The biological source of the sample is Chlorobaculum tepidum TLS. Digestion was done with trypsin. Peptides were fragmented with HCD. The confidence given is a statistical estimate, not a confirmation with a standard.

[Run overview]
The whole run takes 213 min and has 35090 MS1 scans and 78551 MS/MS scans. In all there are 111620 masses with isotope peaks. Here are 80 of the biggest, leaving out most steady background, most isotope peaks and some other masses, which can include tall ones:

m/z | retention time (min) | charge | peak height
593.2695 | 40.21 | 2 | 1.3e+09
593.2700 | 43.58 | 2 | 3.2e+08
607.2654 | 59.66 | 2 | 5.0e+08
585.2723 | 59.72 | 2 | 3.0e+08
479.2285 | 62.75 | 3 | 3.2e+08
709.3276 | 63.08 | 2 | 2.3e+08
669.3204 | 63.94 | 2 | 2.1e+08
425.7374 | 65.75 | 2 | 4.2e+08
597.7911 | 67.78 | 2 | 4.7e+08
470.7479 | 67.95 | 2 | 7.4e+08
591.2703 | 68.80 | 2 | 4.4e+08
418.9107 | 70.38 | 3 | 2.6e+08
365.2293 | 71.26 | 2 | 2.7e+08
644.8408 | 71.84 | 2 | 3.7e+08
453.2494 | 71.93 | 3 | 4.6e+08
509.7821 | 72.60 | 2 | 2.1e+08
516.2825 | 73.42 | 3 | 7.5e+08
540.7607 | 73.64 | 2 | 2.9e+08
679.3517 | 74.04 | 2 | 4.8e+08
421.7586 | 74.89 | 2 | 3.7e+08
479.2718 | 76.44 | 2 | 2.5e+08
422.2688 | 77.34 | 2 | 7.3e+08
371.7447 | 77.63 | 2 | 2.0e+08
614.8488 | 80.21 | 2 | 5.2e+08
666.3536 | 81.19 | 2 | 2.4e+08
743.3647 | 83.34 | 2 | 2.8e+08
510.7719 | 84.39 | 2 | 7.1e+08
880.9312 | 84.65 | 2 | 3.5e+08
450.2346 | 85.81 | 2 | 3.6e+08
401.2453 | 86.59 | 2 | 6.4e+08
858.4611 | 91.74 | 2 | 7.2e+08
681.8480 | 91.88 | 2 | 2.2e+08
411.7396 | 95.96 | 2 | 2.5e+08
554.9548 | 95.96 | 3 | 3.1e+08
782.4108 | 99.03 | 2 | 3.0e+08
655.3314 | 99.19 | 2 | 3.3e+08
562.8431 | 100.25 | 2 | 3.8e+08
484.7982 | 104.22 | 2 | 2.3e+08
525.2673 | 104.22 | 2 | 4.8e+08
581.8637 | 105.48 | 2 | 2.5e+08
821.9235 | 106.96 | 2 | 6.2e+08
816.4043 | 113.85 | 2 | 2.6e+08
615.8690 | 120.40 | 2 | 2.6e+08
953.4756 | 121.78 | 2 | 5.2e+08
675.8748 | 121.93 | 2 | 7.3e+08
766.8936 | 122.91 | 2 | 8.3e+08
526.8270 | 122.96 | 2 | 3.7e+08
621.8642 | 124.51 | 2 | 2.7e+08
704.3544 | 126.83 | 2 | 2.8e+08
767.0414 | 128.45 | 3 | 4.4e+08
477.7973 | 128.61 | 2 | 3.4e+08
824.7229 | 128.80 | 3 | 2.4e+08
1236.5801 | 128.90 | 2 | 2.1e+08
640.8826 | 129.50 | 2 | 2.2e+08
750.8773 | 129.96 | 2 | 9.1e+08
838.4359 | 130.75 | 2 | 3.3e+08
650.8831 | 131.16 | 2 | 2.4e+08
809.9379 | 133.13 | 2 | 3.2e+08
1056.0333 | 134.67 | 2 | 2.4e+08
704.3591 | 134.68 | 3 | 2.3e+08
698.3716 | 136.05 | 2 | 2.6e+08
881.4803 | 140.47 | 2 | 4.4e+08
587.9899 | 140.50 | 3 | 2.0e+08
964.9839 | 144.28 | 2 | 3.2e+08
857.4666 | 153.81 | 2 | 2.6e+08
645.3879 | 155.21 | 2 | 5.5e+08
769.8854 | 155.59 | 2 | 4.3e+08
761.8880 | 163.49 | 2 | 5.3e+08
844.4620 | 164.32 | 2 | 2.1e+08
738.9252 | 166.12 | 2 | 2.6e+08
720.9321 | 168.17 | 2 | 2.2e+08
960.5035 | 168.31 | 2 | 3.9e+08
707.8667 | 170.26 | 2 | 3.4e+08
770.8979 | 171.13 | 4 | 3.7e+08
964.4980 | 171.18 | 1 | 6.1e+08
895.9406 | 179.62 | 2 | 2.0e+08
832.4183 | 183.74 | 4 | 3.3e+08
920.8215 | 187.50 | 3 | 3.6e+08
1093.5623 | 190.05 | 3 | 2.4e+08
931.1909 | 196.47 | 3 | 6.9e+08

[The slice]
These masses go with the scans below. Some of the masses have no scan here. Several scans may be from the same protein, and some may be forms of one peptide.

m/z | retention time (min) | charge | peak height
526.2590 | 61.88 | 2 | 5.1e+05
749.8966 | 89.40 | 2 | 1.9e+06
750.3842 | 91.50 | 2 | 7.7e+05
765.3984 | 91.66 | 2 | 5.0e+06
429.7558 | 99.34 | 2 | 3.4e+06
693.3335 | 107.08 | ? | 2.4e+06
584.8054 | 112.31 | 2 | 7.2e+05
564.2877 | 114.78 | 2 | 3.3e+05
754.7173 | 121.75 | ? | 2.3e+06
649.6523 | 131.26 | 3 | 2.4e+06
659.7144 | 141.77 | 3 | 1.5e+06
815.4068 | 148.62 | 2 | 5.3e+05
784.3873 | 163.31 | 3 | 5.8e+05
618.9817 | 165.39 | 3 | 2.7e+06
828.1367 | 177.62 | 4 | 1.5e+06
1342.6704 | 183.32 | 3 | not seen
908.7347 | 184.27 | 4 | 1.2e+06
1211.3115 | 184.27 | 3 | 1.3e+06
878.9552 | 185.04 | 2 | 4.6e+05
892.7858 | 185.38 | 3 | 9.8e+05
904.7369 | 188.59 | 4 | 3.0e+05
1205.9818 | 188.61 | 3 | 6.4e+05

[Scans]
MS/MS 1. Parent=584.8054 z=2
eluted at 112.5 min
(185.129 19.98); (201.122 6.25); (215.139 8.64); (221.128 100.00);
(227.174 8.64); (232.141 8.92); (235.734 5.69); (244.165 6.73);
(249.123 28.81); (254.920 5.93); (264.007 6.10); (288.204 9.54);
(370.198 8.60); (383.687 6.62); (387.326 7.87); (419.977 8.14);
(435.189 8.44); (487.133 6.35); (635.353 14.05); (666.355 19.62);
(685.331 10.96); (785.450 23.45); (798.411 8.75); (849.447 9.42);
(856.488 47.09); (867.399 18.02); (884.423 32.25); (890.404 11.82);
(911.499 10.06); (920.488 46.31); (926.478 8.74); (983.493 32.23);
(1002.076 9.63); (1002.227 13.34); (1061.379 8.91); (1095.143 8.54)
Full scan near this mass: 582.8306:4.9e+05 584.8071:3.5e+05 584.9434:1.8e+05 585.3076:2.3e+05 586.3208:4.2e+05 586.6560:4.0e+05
Peaks accounted for: y(5) (635.353), y(7) (849.447), y(8) (920.488), b(2) (249.123), b(4) (435.189), y(7)-CH4SO (785.450), y(8)-CH4SO (856.488), a(2) (221.128)
Likeliest peptide: TFADVTM(+15.99)IVR
P(correct): 0.90
Other contenders: none

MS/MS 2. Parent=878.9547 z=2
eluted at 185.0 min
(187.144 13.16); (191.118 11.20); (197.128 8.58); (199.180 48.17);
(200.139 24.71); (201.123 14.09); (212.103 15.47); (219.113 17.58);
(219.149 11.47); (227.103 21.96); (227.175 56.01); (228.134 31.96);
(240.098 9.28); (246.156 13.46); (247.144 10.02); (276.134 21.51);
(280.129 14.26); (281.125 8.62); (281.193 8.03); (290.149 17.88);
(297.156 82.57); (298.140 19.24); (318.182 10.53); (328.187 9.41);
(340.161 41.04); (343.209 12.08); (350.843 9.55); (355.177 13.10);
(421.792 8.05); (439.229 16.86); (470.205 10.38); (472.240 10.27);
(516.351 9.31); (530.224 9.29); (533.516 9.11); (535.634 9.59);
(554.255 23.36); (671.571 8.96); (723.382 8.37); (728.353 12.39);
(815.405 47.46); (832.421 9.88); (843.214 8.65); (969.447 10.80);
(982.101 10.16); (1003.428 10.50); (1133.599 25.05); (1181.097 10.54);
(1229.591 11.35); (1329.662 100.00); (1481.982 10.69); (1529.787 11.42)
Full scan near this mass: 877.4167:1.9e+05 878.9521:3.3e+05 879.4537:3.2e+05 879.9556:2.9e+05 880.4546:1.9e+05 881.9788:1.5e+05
Peaks accounted for: y(2) (246.156), y(12) (1329.662), y(14) (1529.787), b(2) (228.134), b(3)-H2O (297.156), b(3)-NH3 (298.140), a(2) (200.139), int(PAW) (355.177)
Likeliest peptide: NLSIPAWLGEVMAEAR
P(correct): 0.60
Other contenders: something unlisted (0.40)

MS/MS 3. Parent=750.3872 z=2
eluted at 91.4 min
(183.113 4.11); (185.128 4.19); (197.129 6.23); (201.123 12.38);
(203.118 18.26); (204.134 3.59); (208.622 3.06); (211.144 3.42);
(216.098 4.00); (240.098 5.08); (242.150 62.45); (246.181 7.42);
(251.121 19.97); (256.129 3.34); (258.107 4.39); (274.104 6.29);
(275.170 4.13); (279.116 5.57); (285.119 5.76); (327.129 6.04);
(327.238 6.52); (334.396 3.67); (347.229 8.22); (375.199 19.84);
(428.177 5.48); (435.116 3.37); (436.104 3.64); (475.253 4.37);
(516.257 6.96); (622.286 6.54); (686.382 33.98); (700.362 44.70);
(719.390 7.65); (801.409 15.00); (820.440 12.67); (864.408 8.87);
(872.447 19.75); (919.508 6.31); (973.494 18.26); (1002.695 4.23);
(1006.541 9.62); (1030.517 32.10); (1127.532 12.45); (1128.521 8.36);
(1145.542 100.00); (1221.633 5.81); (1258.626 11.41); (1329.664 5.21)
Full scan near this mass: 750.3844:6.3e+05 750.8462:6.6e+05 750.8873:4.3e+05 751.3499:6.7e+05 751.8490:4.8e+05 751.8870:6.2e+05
Peaks accounted for: y(3) (375.199), y(6) (700.362), y(7) (801.409), y(8) (872.447), y(9) (973.494), y(10) (1030.517), y(11) (1145.542), y(12) (1258.626), y(13) (1329.664), b(3) (242.150), y(11)-H2O (1127.532), y(11)-NH3 (1128.521), int(AI) (185.128), int(PL) (211.144), int(N(+0.98)GT) (274.104)
Likeliest peptide: AVAIN(+0.98)GTATPLDAER
P(correct): 0.99
Other contenders: none

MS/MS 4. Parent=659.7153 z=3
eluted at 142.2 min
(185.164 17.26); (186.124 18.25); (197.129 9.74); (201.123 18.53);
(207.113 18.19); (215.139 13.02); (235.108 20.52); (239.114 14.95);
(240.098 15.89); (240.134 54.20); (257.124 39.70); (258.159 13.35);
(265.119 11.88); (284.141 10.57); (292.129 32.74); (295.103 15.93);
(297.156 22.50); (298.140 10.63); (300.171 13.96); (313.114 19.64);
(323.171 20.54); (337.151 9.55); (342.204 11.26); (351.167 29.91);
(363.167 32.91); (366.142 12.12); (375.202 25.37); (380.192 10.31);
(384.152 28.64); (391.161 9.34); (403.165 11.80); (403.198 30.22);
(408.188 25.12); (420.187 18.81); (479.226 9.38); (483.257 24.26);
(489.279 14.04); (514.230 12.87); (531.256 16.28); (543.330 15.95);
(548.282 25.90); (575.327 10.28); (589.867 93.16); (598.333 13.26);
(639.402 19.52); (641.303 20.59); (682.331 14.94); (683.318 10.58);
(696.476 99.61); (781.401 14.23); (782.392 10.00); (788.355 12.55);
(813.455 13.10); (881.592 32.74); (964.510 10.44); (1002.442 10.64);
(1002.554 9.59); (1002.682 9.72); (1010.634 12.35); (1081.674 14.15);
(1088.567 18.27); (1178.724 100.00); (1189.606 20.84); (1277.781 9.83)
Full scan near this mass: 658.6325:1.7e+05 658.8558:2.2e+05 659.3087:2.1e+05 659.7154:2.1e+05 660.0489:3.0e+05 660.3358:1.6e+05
Peaks accounted for: y(6) (696.476), y(8) (881.592), y(9) (1010.634), y(10) (1081.674), y(11) (1178.724), y(11) 2+ (589.867), y(12) (1277.781), y(12) 2+ (639.402), b(3)-NH3 (313.114), b(4)-NH3 (384.152), b(6)-H2O (682.331), b(6)-NH3 (683.318), b(7)-H2O (781.401), int(PAE) (298.140), int(PAEGK) (483.257)
Likeliest peptide: QNSALWVPAEGKPVLLVR
P(correct): 0.90
Other contenders: none

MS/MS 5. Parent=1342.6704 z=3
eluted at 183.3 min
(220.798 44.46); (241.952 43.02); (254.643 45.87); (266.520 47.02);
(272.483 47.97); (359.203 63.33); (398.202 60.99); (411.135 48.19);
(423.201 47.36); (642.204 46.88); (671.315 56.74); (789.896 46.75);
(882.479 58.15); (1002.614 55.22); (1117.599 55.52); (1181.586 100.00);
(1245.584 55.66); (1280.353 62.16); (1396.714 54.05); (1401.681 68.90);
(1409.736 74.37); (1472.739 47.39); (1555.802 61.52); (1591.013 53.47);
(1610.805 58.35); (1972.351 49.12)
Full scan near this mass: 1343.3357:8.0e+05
Peaks accounted for: y(3) (423.201), y(10) (1245.584), y(12) (1401.681), y(13) (1472.739), y(3)-CH4SO (359.203), b(5)-H2O (398.202)
Likeliest peptide: GLSSASPQGASLDAIRENEPVLVDFAGVFNGYIIDM(+15.99)TR
P(correct): 0.60
Other contenders: something unlisted (0.40)

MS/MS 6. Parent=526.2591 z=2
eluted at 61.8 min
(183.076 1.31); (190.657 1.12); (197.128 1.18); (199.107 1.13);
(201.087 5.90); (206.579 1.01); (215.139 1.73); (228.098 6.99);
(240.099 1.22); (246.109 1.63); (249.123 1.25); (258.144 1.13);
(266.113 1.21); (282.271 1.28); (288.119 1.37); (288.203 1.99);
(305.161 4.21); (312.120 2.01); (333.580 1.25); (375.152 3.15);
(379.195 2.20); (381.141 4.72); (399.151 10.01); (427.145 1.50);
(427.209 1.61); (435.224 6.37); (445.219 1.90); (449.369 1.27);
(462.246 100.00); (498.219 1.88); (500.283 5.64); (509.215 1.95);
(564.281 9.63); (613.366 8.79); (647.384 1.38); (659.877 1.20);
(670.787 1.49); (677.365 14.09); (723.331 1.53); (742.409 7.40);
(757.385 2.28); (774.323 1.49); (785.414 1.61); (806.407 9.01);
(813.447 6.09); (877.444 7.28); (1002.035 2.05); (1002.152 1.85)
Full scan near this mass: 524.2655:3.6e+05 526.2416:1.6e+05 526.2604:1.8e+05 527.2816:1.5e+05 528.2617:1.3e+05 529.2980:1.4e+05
Peaks accounted for: y(2) (288.203), y(4) (564.281), y(5) (677.365), y(6) (806.407), y(7) (877.444), b(3) (246.109), b(4) (375.152), y(4)-CH4SO (500.283), y(5)-CH4SO (613.366), y(6)-CH4SO (742.409), y(7)-CH4SO (813.447), b(3)-H2O (228.098), int(SAE) (288.119)
Likeliest peptide: SSAEIEM(+15.99)LR
P(correct): 0.99
Other contenders: none

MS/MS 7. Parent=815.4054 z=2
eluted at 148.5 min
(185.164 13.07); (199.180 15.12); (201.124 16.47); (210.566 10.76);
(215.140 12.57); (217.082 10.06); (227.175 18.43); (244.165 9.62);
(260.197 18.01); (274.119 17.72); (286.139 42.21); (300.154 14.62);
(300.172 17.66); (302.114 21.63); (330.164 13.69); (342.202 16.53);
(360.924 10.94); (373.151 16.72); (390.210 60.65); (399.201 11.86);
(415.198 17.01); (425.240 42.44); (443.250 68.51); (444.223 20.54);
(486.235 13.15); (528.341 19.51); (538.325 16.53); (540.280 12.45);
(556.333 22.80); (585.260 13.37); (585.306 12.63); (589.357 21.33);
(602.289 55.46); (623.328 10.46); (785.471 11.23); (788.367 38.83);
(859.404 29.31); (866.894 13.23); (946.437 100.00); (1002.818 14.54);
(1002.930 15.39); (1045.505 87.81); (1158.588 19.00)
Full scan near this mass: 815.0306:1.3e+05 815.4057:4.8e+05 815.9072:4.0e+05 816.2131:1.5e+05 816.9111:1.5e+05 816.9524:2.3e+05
Peaks accounted for: y(4) (390.210), y(6) (602.289), y(7) (788.367), y(8) (859.404), y(9) (946.437), y(10) (1045.505), y(11) (1158.588), b(3) (286.139), b(5) (585.306), y(6)-NH3 (585.260), int(DW-CO) (274.119), int(WL) (300.172), int(DW) (302.114), int(ADW) (373.151), int(DWL) (415.198), int(VSAW) (444.223), int(ADWL) (486.235)
Likeliest peptide: VADWLVSAWPDSAGR
P(correct): 0.99
Other contenders: none

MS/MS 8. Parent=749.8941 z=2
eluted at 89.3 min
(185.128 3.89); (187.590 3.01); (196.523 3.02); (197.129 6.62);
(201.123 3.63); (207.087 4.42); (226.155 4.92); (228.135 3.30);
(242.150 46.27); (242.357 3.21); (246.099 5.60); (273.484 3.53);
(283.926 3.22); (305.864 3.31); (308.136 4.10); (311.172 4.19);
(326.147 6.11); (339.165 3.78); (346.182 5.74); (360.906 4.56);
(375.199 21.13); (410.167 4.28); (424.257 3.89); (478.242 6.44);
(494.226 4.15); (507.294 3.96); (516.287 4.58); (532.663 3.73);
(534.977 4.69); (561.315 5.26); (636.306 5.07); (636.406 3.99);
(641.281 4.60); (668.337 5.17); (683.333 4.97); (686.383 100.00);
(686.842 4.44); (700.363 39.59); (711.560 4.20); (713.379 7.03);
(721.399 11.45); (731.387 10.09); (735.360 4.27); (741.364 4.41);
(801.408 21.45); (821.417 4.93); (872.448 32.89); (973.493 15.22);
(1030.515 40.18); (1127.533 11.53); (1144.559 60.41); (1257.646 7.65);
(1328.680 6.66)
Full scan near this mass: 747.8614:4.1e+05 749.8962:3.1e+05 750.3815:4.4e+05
Compared with scan 3, this peptide measures about 0.99 Da lighter. Shared peaks include that scan's b(3), y(3), y(6), y(7), y(8), y(9) and y(10). Shifted by that mass: scan 3's y(11) to 1144.559, y(12) to 1257.646, y(13) to 1328.680.
Peaks accounted for: y(3) (375.199), y(6) (700.363), y(7) (801.408), y(8) (872.448), y(9) (973.493), y(10) (1030.515), y(11) (1144.559), y(12) (1257.646), y(13) (1328.680), b(3) (242.150), y(6)-NH3 (683.333), y(9)-H2O 2+ (478.242), y(11)-NH3 (1127.533), int(AI) (185.128), int(IN) (228.135)
Likeliest peptide: AVAINGTATPLDAER
P(correct): 0.99
Other contenders: none

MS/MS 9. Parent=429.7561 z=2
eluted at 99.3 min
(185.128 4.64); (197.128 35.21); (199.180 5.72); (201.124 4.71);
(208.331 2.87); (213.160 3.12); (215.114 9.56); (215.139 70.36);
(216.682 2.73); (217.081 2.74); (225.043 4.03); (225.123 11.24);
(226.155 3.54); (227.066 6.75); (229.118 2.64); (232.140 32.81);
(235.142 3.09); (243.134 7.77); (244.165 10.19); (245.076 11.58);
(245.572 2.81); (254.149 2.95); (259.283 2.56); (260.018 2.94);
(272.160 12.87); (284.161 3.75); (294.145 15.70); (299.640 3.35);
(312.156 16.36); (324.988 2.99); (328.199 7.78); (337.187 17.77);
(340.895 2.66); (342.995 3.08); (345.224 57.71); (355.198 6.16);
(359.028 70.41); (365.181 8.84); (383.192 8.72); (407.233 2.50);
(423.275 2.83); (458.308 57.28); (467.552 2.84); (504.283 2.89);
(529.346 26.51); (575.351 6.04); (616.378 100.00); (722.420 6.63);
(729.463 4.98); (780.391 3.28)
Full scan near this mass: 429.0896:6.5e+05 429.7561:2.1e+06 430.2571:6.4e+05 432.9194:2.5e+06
Peaks accounted for: y(2) (232.140), y(3) (345.224), y(4) (458.308), y(5) (529.346), y(6) (616.378), y(7) (729.463), b(2) (243.134), y(2)-NH3 (215.114), y(3)-NH3 (328.199), b(2)-H2O (225.123), b(3)-H2O (312.156), b(4)-H2O (383.192), a(2) (215.139), int(AL) (185.128), int(LS) (201.124), int(LSA-H2O) (254.149), int(LSA) (272.160)
Likeliest peptide: ELSALLGR
P(correct): 0.99
Other contenders: none

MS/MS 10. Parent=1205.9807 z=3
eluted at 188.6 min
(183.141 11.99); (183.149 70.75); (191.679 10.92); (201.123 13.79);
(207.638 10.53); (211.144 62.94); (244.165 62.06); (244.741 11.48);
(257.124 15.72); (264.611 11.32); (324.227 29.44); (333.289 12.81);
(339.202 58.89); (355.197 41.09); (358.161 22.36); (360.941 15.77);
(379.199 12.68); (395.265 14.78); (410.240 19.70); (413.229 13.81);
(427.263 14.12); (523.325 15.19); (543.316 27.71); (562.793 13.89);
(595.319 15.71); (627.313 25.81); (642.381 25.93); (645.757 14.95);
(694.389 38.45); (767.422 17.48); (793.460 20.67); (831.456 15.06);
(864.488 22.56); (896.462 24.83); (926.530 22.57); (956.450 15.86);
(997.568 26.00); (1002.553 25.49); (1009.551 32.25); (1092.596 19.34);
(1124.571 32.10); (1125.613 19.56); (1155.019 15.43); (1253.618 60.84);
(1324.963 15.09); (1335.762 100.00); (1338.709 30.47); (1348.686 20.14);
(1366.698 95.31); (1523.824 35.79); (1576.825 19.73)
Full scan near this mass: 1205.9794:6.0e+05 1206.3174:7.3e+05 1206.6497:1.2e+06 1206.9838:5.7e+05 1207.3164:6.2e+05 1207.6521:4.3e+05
Peaks accounted for: y(2) (244.165), y(5) (543.316), y(6) (642.381), y(9) (926.530), y(10) (997.568), y(11) (1125.613), y(13) (1335.762), y(15) (1523.824), b(8) (767.422), b(9) (896.462), b(10) (1009.551), b(11) (1124.571), b(11) 2+ (562.793), b(12) (1253.618), b(12) 2+ (627.313), b(13) (1366.698), b(15) (1576.825), y(3)-H2O (355.197), b(13)-H2O (1348.686), a(13) (1338.709), int(LP-CO) (183.149), int(LP) (211.144), int(AQG) (257.124), int(LPL) (324.227), int(PLQ) (339.202), int(ELD) (358.161), int(PLLA) (395.265), int(PLQA) (410.240), int(PLLAQ) (523.325), int(PLQAGQ) (595.319)
Likeliest peptide: FVGHGVGLELDELPLLAQGFGMPLQAGQVVAVEPK
P(correct): 0.90
Other contenders: none

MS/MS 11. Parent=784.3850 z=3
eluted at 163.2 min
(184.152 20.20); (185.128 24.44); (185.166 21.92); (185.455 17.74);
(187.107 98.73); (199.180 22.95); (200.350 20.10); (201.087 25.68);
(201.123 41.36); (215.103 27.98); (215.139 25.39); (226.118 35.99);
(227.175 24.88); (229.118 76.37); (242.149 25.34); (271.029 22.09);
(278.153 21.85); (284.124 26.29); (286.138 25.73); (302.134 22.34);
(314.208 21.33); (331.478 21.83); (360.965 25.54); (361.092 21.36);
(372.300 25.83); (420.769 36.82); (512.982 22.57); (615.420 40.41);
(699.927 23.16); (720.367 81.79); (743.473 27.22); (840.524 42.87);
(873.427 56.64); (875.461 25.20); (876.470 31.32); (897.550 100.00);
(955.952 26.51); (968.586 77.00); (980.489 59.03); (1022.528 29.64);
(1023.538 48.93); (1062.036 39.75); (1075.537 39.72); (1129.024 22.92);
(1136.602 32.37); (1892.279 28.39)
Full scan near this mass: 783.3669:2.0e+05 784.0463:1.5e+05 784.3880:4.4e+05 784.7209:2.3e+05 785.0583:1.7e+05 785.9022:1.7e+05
Peaks accounted for: -
Likeliest peptide: not identified

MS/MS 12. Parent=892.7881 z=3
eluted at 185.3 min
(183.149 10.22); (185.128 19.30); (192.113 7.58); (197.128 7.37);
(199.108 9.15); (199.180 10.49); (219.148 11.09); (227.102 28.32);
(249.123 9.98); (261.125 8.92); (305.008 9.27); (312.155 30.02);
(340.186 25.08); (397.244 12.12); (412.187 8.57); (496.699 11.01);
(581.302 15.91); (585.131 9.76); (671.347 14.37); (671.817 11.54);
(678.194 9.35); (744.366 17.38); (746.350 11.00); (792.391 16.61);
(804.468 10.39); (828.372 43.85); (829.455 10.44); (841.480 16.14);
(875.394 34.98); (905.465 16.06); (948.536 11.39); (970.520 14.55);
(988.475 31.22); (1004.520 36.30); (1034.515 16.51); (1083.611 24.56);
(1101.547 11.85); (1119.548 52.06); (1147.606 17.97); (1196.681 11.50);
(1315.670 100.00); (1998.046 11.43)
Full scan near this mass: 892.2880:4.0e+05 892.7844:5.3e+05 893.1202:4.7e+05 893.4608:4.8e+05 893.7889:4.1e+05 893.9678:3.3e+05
Peaks accounted for: y(5) (581.302), y(6) (744.366), y(8) (1004.520), y(9) (1119.548), y(11) (1315.670), b(2) (185.128), b(9) (875.394), b(10) (988.475), b(11) (1101.547), int(PV) (197.128), int(FT) (249.123), int(LM(+15.99)) (261.125), int(PVD) (312.155), int(YFT) (412.187)
Likeliest peptide: LAESGM(+15.99)QAALLLM(+15.99)PVDIFYFTGTR
P(correct): 0.90
Other contenders: none

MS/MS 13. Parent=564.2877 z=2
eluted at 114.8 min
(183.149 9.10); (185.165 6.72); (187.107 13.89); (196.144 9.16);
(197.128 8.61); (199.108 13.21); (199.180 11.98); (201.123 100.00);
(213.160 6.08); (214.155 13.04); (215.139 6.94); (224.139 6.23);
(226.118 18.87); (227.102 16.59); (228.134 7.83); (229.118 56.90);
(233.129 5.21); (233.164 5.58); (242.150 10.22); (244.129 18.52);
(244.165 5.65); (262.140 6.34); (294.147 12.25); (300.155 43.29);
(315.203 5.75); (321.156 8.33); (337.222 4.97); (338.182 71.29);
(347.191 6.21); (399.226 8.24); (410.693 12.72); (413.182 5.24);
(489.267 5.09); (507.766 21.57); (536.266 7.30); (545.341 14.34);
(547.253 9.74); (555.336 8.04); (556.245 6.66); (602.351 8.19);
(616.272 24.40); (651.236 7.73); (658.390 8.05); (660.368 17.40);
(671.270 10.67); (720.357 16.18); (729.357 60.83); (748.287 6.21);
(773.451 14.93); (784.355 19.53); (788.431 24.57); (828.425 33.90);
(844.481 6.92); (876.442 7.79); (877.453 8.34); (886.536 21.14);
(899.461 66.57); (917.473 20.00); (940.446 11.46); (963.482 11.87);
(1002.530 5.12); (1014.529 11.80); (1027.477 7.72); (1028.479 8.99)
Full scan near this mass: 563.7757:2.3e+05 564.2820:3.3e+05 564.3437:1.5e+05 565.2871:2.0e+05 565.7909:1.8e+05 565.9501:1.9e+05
Peaks accounted for: y(2) (338.182), y(4) (616.272), y(5) (729.357), y(6) (828.425), y(7) (899.461), b(2) (229.118), b(3) (300.155), b(4) (399.226), y(2)-NH3 (321.156), a(2) (201.123), int(VL-CO) (185.165), int(VL) (213.160)
Likeliest peptide: DIAVLYDYR
P(correct): 0.99
Other contenders: none
Probably co-isolated: VSGVLDDFM(+15.99)K, 2+, precursor 563.78. Ions: b(2) (187.107), b(3) (244.129), y(2) (294.147), y(4) (556.245), y(5) (671.270), y(6) (784.355), y(8) (940.446), y(9) (1027.477)

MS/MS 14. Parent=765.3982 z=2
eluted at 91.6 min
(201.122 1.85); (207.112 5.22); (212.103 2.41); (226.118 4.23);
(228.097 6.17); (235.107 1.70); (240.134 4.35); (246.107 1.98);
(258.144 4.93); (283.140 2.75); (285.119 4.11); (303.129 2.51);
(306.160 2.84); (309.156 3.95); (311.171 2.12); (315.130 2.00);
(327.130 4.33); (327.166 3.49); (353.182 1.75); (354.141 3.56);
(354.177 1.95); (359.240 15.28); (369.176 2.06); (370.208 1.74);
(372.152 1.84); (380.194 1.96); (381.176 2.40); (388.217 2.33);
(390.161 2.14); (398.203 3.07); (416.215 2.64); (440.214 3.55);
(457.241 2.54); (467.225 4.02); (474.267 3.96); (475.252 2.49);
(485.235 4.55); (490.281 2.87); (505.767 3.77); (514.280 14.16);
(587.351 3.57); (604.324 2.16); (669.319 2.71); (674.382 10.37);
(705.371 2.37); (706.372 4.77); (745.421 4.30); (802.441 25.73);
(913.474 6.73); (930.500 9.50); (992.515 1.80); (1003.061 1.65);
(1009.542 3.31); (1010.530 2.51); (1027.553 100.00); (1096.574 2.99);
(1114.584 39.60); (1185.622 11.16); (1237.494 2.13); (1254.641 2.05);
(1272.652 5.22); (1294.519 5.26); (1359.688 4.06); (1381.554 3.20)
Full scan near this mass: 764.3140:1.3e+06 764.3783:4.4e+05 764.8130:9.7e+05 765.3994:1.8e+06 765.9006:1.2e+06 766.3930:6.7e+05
Peaks accounted for: y(3) (359.240), y(4) (474.267), y(5) (587.351), y(6) (674.382), y(7) (745.421), y(8) (802.441), y(9) (930.500), y(10) (1027.553), y(10) 2+ (514.280), y(11) (1114.584), y(12) (1185.622), y(13) (1272.652), y(14) (1359.688), b(3) (258.144), b(5) (416.215), y(4)-NH3 (457.241), y(9)-NH3 (913.474), y(10)-H2O (1009.542), y(10)-NH3 (1010.530), y(10)-NH3 2+ (505.767), y(11)-H2O (1096.574), y(13)-H2O (1254.641), b(3)-H2O (240.134), b(4)-H2O (327.166), b(5)-H2O (398.203), b(6)-H2O (485.235), a(5) (388.217), int(LS) (201.122), int(PQ) (226.118), int(SSA-H2O) (228.097), int(SSA) (246.107), int(PQG) (283.140), int(PQGA) (354.177)
Likeliest peptide: GLSSASPQGASLDAIR
P(correct): 0.99
Other contenders: none

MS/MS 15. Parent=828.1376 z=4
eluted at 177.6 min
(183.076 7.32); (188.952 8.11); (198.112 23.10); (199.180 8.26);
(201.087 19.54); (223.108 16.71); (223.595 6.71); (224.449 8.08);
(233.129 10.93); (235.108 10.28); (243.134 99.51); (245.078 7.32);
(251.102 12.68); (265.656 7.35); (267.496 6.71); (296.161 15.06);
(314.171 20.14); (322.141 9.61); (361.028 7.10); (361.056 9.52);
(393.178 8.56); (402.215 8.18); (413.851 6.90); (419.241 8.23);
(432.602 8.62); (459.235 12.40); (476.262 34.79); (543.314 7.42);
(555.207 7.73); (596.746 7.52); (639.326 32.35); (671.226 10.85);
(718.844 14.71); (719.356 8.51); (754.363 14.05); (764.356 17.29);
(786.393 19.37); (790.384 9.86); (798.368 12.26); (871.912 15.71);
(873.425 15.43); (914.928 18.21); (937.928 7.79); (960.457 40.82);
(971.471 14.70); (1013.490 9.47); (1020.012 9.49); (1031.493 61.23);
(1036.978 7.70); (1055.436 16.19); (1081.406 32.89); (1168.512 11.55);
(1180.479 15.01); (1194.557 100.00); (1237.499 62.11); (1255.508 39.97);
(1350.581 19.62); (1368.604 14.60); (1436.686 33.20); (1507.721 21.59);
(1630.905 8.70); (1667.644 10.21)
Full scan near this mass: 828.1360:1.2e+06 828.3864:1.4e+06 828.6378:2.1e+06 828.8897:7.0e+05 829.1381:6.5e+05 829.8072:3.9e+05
Peaks accounted for: -
Likeliest peptide: no peptide assigned

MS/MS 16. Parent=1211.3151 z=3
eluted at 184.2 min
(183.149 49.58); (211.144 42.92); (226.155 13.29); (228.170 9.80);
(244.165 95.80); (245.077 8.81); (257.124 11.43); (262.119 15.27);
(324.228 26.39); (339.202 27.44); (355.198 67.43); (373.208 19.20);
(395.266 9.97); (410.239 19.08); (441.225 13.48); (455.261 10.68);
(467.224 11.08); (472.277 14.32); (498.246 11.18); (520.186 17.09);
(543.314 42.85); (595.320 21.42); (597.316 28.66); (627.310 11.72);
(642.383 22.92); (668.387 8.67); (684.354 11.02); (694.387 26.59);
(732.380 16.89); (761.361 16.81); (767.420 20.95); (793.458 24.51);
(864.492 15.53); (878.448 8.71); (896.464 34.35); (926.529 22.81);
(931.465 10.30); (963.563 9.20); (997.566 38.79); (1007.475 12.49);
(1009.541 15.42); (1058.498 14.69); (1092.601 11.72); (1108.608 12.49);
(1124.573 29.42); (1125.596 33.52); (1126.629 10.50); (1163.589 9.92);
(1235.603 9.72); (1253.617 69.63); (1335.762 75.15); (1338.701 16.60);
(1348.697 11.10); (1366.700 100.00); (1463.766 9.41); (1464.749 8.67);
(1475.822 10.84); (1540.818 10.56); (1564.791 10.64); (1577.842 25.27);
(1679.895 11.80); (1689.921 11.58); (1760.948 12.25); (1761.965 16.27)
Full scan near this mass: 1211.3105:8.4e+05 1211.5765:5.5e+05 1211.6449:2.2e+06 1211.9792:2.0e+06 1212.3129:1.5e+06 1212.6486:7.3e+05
Against scan 10, the neutral mass is about 16.00 Da heavier. Recurring here: that scan's b(12) 2+, b(13), y(2), y(5), y(6), y(9), y(10) and y(13).
Peaks accounted for: y(2) (244.165), y(3) (373.208), y(4) (472.277), y(5) (543.314), y(6) (642.383), y(9) (926.529), y(10) (997.566), y(13) (1335.762), y(13) 2+ (668.387), b(4) (441.225), b(5) (498.246), b(6) (597.316), b(8) (767.420), b(9) (896.464), b(10) (1009.541), b(11) (1124.573), b(12) (1253.617), b(12) 2+ (627.310), b(13) (1366.700), b(14) (1463.766), b(14) 2+ (732.380), b(16) (1689.921), b(17) (1760.948), y(2)-H2O (226.155), y(3)-H2O (355.198), y(11)-NH3 (1108.608), y(15)-CH4SO (1475.822), b(9)-H2O (878.448), b(12)-H2O (1235.603), b(13)-H2O (1348.697), a(13) (1338.701), int(LP-CO) (183.149), int(LP) (211.144), int(DE) (245.077), int(AQG) (257.124), int(GFG) (262.119), int(LPL) (324.228), int(PLQ) (339.202), int(PLLA) (395.266), int(PLQA) (410.239), int(PLQAGQ) (595.320), b(17) iso1 (1761.965)
Likeliest peptide: FVGHGVGLELDELPLLAQGFGM(+15.99)PLQAGQVVAVEPK
P(correct): 0.99
Other contenders: none

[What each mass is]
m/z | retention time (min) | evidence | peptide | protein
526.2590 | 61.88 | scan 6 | SSAEIEM(+15.99)LR | Peptidase, M24 family protein (Q8KAL1)
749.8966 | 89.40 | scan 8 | AVAINGTATPLDAER | DUF452 family protein (Q8KGB8)
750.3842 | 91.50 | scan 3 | AVAIN(+0.98)GTATPLDAER | DUF452 family protein (Q8KGB8)
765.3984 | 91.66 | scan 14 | GLSSASPQGASLDAIR | Peptidase, M24 family protein (Q8KAL1)
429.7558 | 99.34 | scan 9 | ELSALLGR | Peptidase, M24 family protein (Q8KAL1)
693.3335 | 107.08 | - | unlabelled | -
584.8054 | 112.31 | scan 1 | TFADVTM(+15.99)IVR | Peptidase, M24 family protein (Q8KAL1)
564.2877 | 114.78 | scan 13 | DIAVLYDYR | DUF452 family protein (Q8KGB8)
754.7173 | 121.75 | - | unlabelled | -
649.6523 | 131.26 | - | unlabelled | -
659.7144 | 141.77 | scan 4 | QNSALWVPAEGKPVLLVR | Peptidase, M24 family protein (Q8KAL1)
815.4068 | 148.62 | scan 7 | VADWLVSAWPDSAGR | DUF452 family protein (Q8KGB8)
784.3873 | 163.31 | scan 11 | unlabelled | -
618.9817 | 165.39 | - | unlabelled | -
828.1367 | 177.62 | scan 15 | unlabelled | -
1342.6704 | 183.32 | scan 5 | GLSSASPQGASLDAIRENEPVLVDFAGVFNGYIIDM(+15.99)TR (uncertain) | Peptidase, M24 family protein (Q8KAL1), if the peptide is right
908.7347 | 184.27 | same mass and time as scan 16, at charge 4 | FVGHGVGLELDELPLLAQGFGM(+15.99)PLQAGQVVAVEPK | Peptidase, M24 family protein (Q8KAL1)
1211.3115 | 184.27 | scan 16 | FVGHGVGLELDELPLLAQGFGM(+15.99)PLQAGQVVAVEPK | Peptidase, M24 family protein (Q8KAL1)
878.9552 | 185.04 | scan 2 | NLSIPAWLGEVMAEAR (uncertain) | DUF452 family protein (Q8KGB8), if the peptide is right
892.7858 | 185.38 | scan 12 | LAESGM(+15.99)QAALLLM(+15.99)PVDIFYFTGTR | Peptidase, M24 family protein (Q8KAL1)
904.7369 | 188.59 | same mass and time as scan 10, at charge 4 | FVGHGVGLELDELPLLAQGFGMPLQAGQVVAVEPK | Peptidase, M24 family protein (Q8KAL1)
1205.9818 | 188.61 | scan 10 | FVGHGVGLELDELPLLAQGFGMPLQAGQVVAVEPK | Peptidase, M24 family protein (Q8KAL1)

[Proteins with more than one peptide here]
- Scans 1, 4, 6, 9, 10, 12, 14 and 16: 7 peptides of Peptidase, M24 family protein (CT2145, Q8KAL1). These scans cover residues 17-58, 81-88, 116-125, 132-140, 216-231 and 318-352 of its 387 residues. Scan 5 may belong here too.
- Scans 3, 7, 8 and 13: 3 peptides of DUF452 family protein (CT0050, Q8KGB8). These scans cover residues 21-44 and 85-99 of its 220 residues. Scan 2 may belong here too.